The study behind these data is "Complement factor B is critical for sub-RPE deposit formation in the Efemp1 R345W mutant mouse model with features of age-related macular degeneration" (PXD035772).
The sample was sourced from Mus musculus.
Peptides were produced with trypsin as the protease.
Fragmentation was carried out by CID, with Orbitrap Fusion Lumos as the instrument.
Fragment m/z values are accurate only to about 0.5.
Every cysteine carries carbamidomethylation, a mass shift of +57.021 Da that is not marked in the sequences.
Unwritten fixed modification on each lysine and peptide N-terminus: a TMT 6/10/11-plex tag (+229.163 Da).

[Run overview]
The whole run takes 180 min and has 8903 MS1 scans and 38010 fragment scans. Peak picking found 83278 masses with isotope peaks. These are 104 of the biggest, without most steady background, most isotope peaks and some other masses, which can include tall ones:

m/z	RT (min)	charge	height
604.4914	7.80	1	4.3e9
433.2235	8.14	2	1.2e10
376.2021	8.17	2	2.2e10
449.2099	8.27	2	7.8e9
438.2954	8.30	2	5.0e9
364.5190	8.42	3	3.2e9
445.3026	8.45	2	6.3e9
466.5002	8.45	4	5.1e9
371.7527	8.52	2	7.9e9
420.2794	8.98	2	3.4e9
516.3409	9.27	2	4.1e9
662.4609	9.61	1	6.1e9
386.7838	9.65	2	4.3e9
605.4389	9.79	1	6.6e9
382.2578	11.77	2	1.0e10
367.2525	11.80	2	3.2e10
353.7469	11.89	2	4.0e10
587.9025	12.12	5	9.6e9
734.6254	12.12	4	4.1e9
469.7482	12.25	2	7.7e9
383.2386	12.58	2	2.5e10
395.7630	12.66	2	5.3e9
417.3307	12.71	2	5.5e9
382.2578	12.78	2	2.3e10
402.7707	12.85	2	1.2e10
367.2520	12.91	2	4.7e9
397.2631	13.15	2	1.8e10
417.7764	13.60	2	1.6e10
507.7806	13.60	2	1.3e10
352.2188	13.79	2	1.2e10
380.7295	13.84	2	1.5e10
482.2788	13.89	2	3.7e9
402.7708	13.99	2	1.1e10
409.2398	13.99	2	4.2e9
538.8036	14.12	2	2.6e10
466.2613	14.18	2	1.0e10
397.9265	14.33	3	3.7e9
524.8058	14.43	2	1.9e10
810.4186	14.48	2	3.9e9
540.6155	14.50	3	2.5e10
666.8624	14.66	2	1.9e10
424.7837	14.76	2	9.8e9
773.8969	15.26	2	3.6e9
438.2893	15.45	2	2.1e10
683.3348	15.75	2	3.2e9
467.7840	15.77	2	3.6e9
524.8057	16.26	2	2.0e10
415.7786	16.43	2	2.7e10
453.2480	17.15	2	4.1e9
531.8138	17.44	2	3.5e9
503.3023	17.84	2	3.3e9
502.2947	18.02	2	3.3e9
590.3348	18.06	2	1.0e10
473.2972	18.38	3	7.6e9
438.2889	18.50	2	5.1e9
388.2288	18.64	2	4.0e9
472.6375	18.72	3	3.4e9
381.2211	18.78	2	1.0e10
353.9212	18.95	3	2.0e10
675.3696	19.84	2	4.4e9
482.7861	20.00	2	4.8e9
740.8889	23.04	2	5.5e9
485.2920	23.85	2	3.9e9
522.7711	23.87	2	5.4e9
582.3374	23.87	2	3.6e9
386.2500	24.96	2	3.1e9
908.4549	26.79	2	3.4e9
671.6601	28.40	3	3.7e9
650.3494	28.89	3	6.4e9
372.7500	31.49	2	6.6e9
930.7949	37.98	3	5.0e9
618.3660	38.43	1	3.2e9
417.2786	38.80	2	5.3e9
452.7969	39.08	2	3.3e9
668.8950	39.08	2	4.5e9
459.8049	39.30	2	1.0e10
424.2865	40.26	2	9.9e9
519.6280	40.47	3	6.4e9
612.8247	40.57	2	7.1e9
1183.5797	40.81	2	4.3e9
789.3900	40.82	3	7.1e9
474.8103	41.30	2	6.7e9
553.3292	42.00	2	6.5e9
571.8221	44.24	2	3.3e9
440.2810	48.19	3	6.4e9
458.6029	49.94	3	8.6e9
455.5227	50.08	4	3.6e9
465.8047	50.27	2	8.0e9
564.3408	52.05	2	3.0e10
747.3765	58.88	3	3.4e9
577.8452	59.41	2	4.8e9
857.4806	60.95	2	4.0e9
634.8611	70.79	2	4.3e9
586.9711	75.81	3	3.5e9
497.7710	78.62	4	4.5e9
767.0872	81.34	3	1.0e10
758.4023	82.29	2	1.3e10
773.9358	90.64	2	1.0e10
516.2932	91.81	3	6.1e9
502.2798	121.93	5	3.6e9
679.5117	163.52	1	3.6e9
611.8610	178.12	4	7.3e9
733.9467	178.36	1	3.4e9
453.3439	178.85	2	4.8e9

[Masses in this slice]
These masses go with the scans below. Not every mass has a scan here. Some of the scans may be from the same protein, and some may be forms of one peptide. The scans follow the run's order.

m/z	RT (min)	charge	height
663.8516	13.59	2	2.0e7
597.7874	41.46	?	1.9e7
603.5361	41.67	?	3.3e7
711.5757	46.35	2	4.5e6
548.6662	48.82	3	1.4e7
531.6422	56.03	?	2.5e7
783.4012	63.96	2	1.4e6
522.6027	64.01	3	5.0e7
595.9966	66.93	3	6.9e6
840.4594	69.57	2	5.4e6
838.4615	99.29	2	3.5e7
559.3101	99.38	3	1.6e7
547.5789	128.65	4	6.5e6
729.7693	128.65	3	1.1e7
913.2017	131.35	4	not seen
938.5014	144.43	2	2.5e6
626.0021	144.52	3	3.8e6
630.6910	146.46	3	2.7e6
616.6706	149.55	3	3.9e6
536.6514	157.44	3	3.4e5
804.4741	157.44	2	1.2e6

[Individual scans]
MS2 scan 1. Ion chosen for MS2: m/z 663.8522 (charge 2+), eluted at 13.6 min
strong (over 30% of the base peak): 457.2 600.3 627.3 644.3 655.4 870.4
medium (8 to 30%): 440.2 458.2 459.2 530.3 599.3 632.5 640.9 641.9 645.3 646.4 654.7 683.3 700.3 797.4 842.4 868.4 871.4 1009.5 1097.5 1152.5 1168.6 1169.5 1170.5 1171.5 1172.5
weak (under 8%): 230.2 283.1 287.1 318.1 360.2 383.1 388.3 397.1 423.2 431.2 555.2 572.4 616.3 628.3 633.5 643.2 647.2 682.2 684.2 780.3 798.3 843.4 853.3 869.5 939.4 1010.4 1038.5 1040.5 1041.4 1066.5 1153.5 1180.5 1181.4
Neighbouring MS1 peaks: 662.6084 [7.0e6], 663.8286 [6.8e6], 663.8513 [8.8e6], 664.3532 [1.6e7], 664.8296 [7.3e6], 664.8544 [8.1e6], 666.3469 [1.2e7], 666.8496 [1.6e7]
Sequences that fit:
  GTAANPEPANR, probability 99%
Fragment ions:
287.1,b1
388.3,b2
431.2,a3
440.2,y4-NH3
457.2,y4
458.2,y4 isotope
459.2,b3
530.3,b4
616.3,a5
627.3,b5-NH3
628.3,b5-NH3 isotope
644.3,b5
645.3,b5 isotope
654.7,precursor-H2O++
683.3,y6
684.2,y6 isotope
780.3,y7-NH3
797.4,y7
798.3,y7 isotope
842.4,a7
853.3,b7-NH3
868.4,y8
869.5,y8 isotope
870.4,b7
871.4,b7 isotope
1038.5,b9
1040.5,y10
1041.4,y10 isotope
1152.5,b10
1153.5,b10 isotope

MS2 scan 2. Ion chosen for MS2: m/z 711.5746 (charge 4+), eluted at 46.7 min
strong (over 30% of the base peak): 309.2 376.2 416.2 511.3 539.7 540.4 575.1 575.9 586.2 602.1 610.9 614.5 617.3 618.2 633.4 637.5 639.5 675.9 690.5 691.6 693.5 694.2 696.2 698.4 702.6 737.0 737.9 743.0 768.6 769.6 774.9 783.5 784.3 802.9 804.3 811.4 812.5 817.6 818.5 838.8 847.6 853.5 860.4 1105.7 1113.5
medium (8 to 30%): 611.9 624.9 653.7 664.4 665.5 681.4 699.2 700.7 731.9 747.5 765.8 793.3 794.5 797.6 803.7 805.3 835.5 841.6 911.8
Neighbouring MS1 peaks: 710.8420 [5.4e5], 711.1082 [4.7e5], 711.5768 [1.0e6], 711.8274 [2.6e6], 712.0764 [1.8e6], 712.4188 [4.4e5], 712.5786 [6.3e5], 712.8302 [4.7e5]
Sequences that fit: no reliable match

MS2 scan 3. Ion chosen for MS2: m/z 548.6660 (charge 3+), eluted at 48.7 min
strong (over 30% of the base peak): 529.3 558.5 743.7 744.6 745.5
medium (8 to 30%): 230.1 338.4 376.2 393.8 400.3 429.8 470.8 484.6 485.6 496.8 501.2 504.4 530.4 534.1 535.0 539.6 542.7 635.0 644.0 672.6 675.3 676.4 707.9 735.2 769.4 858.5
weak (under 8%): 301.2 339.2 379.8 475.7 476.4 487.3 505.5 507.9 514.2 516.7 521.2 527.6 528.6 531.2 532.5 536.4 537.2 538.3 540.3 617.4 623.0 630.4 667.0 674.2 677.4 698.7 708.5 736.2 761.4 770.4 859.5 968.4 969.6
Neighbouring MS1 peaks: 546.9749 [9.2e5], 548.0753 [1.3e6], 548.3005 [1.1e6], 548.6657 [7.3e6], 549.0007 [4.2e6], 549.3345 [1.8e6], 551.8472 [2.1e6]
Sequences that fit:
  AVETRPSGLQK, probability 99%
Fragment ions:
301.2,b1
376.2,y1
393.8,b5++
400.3,b2
429.8,y6++
487.3,y2-NH3
501.2,a3
504.4,y2
505.5,y2 isotope
507.9,y7++
529.3,b3
530.4,b3 isotope
542.7,precursor-H2O+++
558.5,y8++
617.4,y3
623.0,y9++
630.4,b4
635.0,b10++
672.6,y10++
761.4,y5
858.5,y6
859.5,y6 isotope

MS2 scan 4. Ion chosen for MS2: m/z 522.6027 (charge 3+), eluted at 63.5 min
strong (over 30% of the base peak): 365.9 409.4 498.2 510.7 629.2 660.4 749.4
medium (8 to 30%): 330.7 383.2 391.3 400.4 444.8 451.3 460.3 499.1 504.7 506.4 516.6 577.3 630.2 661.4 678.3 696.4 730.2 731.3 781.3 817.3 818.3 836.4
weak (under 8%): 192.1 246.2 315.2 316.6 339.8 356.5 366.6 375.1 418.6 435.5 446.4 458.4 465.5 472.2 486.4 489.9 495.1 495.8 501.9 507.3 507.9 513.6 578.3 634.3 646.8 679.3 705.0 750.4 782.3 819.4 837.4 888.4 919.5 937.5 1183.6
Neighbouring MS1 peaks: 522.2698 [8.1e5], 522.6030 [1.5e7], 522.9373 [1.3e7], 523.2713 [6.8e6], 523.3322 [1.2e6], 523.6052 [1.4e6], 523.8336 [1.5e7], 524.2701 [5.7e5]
Sequences that fit:
  YLATASTMDHAR, probability 99%
Fragment ions:
192.1,y3++
246.2,y2
315.2,y5++
365.9,y6++
383.2,y3
409.4,y7++
418.6,b6++
444.8,y8++
460.3,b7-H2O++
495.1,y9++
498.2,y4
499.1,y4 isotope
506.4,b2
507.3,b2 isotope
516.6,precursor-H2O+++
577.3,b3
629.2,y5
630.2,y5 isotope
660.4,b4-H2O or b10++
678.3,b4
679.3,b4 isotope
696.4,b11++
730.2,y6
749.4,b5
750.4,b5 isotope
817.3,y7
836.4,b6
837.4,b6 isotope
888.4,y8
919.5,b7-H2O
937.5,b7
1183.6,b9

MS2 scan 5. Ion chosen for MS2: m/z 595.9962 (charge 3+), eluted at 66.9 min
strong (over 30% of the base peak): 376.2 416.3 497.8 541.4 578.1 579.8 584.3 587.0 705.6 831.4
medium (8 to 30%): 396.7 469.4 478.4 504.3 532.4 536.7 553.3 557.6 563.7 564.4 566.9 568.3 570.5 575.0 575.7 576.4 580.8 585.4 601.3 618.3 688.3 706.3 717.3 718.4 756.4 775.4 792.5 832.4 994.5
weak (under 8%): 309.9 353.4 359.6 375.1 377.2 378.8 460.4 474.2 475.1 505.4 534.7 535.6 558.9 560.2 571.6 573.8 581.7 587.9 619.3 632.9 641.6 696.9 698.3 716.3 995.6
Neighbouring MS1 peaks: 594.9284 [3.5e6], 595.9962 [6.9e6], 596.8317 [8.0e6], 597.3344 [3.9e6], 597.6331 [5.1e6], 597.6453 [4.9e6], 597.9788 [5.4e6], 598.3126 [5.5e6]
Sequences that fit:
  SSQSVLYSSNQK, probability 99%
Fragment ions:
353.4,y4++
376.2,y1
377.2,y1 isotope
396.7,y5++
416.3,b6++
469.4,y6-H2O++
478.4,y6++
497.8,b7++
504.3,y2
505.4,y2 isotope
532.4,b8-H2O++ or b3
534.7,y7++
541.4,b8++
584.3,y8++
601.3,b4-H2O or y3-NH3
618.3,y3
632.9,b10-H2O++
696.9,b11-H2O++
705.6,b11++
718.4,b5
775.4,y5-NH3
792.5,y5
831.4,b6
832.4,b6 isotope
994.5,b7
995.6,b7 isotope

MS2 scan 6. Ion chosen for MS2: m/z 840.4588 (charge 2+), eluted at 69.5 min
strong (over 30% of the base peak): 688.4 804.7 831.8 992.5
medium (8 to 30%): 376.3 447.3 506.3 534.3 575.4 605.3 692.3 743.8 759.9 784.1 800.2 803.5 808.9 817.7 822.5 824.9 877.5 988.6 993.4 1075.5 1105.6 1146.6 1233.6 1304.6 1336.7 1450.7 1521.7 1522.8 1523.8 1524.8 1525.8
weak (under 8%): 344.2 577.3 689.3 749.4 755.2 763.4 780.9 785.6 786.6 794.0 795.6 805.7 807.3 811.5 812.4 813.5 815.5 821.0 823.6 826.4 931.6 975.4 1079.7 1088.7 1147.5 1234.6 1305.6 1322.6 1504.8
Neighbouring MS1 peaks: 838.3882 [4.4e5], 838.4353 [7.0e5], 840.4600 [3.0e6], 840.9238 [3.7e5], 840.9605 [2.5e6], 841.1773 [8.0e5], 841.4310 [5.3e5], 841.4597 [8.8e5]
Sequences that fit:
  NW[Trp->Kynurenin]ASGQDLQAK, probability 90%
Fragment ions:
344.2,b1
376.3,y1
447.3,y2
506.3,a2
534.3,b2
575.4,y3
577.3,a3
605.3,b3
688.4,y4
689.3,y4 isotope
692.3,b4
749.4,b5
785.6,y5-H2O
786.6,y5-NH3
803.5,y5
831.8,precursor-H2O++
877.5,b6
931.6,y6
975.4,b7-NH3
988.6,y7
992.5,b7
993.4,b7 isotope
1075.5,y8
1105.6,b8
1146.6,y9
1147.5,y9 isotope
1233.6,b9
1234.6,b9 isotope
1304.6,b10
1305.6,b10 isotope
1336.7,y10

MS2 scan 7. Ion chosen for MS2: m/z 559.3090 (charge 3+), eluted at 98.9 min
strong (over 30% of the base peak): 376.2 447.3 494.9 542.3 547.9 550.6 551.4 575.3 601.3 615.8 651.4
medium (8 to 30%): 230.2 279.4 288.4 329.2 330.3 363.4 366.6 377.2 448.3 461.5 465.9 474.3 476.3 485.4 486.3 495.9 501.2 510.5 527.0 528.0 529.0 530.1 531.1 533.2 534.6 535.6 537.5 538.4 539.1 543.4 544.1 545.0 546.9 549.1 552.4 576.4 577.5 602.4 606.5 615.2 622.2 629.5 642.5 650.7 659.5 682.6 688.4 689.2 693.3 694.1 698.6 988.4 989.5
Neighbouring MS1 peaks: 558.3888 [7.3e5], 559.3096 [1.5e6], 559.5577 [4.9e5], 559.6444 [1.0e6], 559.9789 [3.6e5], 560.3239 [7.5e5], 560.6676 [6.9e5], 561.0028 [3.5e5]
Compared with scan 6, the neutral mass is about 4.00 Da lighter. The peaks in common include scan 6's y1, y2 and y3. Moved by the same mass: scan 6's b3 to 601.3, b7 to 988.4.
Sequences that fit:
  NWASGQDLQAK, probability 99%
Fragment ions:
376.2,y1
377.2,y1 isotope
447.3,y2
448.3,y2 isotope
494.9,y7++ or b7++
542.3,b8-H2O++
551.4,b8++
575.3,y3
576.4,y3 isotope
601.3,b3
615.2,b9++
650.7,b10++
688.4,b4 or y4
988.4,b7

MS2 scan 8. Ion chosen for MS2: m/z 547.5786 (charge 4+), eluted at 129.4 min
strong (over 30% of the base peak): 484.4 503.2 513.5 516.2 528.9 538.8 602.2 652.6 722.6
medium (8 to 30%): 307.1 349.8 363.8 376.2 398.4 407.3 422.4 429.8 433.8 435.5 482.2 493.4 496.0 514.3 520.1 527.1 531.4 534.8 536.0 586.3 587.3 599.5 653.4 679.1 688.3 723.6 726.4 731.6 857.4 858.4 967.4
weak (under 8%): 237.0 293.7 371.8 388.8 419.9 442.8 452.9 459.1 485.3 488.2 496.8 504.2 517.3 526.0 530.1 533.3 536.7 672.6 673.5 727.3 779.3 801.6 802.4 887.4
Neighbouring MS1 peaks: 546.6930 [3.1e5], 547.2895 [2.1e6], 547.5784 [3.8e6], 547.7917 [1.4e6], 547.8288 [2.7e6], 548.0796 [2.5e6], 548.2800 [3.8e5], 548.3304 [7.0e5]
Sequences that fit:
  QTGPISATLVM[Oxidation]TRPIK, probability 99%
Fragment ions:
293.7,y3++
371.8,y4++
376.2,y1
422.4,y5++
435.5,y9+++
484.4,b8-H2O++
493.4,b8++
496.0,y6++
516.2,b3
517.3,b3 isotope
586.3,y3
587.3,y3 isotope
599.5,b10++
602.2,y8++
652.6,y9++
688.3,y10++
726.4,b5
727.3,b5 isotope
731.6,y11++
801.6,b13++

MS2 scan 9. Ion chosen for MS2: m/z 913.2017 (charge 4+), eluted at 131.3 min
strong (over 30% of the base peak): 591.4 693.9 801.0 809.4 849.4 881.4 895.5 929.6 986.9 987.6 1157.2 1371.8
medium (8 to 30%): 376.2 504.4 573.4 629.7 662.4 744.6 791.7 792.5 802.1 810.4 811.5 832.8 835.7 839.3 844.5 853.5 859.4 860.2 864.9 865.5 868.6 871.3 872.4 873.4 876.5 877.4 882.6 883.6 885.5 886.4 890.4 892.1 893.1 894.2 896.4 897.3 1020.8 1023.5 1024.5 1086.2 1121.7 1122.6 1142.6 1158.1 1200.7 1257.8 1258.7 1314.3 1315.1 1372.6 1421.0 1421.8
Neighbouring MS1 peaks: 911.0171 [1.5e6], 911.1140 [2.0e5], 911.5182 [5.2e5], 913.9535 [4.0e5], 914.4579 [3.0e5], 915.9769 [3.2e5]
Sequences that fit:
  DRPSESDELQTIQEDPTAASGGLDVM[Oxidation]ASQK, probability 99%
Fragment ions:
376.2,y1
504.4,y2
573.4,b8++ or y3-H2O
591.4,y3
662.4,y4
693.9,b10++
744.6,b11++
801.0,b12++
809.4,y5
810.4,y5 isotope
864.9,b13++
897.3,y16++
929.6,b14++
986.9,b15++
1023.5,y7
1024.5,y7 isotope
1086.2,b17++
1121.7,b18++
1157.2,b19++
1200.7,b20++
1257.8,b22++
1314.3,b23++
1371.8,b24++

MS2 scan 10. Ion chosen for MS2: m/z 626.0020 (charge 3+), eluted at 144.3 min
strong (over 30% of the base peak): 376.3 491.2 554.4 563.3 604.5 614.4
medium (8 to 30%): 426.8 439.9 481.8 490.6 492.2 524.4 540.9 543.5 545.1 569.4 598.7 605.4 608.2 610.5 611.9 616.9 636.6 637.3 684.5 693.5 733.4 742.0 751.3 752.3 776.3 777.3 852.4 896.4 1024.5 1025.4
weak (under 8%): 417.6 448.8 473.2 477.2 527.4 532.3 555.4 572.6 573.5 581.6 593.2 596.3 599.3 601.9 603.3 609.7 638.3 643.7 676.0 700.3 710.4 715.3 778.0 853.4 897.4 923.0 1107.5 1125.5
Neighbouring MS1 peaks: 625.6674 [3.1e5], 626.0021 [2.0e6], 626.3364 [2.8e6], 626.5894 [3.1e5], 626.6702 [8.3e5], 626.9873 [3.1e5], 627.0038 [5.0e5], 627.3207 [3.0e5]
Sequences that fit:
  IW[Dioxidation]ATYQTM[Oxidation]LDK, probability 85%
Fragment ions:
376.3,y1
426.8,y5++
439.9,b5-H2O++
448.8,b5++
473.2,y2-H2O
481.8,y6-H2O++
490.6,y6++
491.2,y2
492.2,y2 isotope
554.4,b7-H2O++
563.3,b7++
604.5,y3 or a3
614.4,b3-H2O
636.6,b8++
684.5,b9-H2O++
693.5,b9++
715.3,b4-H2O
733.4,b4
742.0,b10-H2O++
751.3,y4 or b10++
852.4,y5
853.4,y5 isotope
896.4,b5
897.4,b5 isotope
1024.5,b6
1025.4,b6 isotope
1125.5,b7

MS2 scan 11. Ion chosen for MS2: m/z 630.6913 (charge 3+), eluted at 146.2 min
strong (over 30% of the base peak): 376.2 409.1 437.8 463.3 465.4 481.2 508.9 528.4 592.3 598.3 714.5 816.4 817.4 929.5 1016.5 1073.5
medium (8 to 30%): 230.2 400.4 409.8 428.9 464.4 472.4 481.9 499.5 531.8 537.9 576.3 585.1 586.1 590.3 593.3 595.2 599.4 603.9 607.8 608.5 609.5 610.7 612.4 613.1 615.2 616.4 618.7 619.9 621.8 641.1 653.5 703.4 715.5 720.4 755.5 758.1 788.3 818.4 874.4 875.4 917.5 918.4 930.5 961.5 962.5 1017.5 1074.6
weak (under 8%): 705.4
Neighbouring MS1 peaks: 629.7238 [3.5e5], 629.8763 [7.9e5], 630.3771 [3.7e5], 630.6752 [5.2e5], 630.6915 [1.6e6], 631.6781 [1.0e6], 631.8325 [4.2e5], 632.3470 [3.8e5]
Sequences that fit:
  SSLEGLISGPQESK, probability 99%
Fragment ions:
376.2,y1
437.8,y6++
463.3,y2
464.4,y2 isotope
465.4,b7++
481.2,y7++
508.9,b8++
528.4,b9-H2O++
537.9,y8++
592.3,y3
593.3,y3 isotope
703.4,b5
705.4,b12-H2O++
714.5,b12++
720.4,y4
758.1,b13++
816.4,b6
817.4,y5
818.4,y5 isotope
874.4,y6
875.4,y6 isotope
929.5,b7
930.5,b7 isotope
961.5,y7
962.5,y7 isotope
1016.5,b8
1017.5,b8 isotope
1073.5,b9

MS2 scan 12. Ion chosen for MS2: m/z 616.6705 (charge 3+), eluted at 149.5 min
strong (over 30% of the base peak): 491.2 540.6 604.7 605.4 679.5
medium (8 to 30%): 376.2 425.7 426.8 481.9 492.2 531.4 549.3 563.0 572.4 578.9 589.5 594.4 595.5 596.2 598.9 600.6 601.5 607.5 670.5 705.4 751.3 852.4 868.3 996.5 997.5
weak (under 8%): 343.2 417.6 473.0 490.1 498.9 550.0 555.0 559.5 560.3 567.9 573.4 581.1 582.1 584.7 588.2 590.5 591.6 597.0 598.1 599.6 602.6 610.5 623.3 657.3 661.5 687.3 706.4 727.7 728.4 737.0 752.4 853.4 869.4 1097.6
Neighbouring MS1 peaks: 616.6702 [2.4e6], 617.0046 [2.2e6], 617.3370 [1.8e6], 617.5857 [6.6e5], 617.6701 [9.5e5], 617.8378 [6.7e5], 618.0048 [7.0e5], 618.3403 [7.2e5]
Compared with scan 10, this peptide measures about 27.99 Da lighter. The peaks in common include that scan's y1, y2, y5 and y5++. Shifted by that mass, divided by the ion's charge: scan 10's b4 to 705.4, b5 to 868.3, b6 to 996.5, b7 to 1097.6, b7++ to 549.3.
Sequences that fit:
  IW[Trp->Kynurenin]ATYQTM[Oxidation]LDK, probability 70%
Fragment ions:
343.2,b1
376.2,y1
425.7,b5-H2O++
426.8,y5++
481.9,y6-H2O++
491.2,y2
492.2,y2 isotope
540.6,b7-H2O++
549.3,b7++
572.4,y7++
679.5,b9++
687.3,b4-H2O
705.4,b4
706.4,b4 isotope
751.3,y4
752.4,y4 isotope
852.4,y5
853.4,y5 isotope
868.3,b5
869.4,b5 isotope
996.5,b6
997.5,b6 isotope
1097.6,b7

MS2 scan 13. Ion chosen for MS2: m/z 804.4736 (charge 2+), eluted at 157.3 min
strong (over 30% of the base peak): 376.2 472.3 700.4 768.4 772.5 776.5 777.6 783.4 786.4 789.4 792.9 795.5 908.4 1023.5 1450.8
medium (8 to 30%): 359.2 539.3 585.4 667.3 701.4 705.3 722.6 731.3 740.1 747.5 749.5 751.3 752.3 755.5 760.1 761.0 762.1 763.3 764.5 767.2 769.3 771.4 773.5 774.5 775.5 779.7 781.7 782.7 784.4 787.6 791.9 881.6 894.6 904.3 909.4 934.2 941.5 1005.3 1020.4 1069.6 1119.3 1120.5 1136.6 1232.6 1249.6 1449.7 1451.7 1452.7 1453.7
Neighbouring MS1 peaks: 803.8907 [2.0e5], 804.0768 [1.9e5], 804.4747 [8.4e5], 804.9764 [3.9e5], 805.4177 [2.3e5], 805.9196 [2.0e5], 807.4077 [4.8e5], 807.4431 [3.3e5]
Sequences that fit:
  EIIDLQQYK, probability 99%
Fragment ions:
359.2,b1
376.2,y1
472.3,b2
539.3,y2
585.4,b3
667.3,y3
700.4,b4
701.4,b4 isotope
908.4,y5
909.4,y5 isotope
941.5,b6
1023.5,y6
1069.6,b7
1136.6,y7
1232.6,b8
1249.6,y8

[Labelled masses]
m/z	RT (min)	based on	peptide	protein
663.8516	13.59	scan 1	GTAANPEPANR	Cep170b
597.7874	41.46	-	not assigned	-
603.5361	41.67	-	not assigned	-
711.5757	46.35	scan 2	not assigned	-
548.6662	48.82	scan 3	AVETRPSGLQK	Map7d1
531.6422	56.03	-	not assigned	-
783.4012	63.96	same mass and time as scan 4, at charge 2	YLATASTMDHAR	Mbp
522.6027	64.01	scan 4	YLATASTMDHAR	Mbp
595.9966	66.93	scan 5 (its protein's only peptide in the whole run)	SSQSVLYSSNQK	Igkv8-27 (rests on one peptide)
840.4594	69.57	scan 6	NW[Trp->Kynurenin]ASGQDLQAK	Ndufa7
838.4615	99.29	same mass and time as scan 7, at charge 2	NWASGQDLQAK	Ndufa7
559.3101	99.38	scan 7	NWASGQDLQAK	Ndufa7
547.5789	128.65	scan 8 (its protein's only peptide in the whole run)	QTGPISATLVM[Oxidation]TRPIK	Fbln5 (rests on one peptide)
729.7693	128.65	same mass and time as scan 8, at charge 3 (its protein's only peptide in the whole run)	QTGPISATLVM[Oxidation]TRPIK	Fbln5 (rests on one peptide)
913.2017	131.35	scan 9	DRPSESDELQTIQEDPTAASGGLDVM[Oxidation]ASQK	Mbp
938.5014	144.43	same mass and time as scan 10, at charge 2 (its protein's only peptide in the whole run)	IW[Dioxidation]ATYQTM[Oxidation]LDK	Col18a1 (rests on one peptide)
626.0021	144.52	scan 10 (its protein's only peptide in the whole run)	IW[Dioxidation]ATYQTM[Oxidation]LDK	Col18a1 (rests on one peptide)
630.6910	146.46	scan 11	SSLEGLISGPQESK	Syne1
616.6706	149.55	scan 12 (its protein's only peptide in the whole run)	IW[Trp->Kynurenin]ATYQTM[Oxidation]LDK (uncertain)	Col18a1, if the peptide is right (rests on one peptide)
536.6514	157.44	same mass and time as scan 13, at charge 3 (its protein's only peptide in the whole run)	EIIDLQQYK	Vav3 (rests on one peptide)
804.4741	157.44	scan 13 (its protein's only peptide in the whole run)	EIIDLQQYK	Vav3 (rests on one peptide)

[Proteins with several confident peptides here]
- Scans 4 and 9: 2 peptides of Myelin basic protein (Mbp, P04370). These scans cover residues 109-138 and 146-157 of its 250 residues.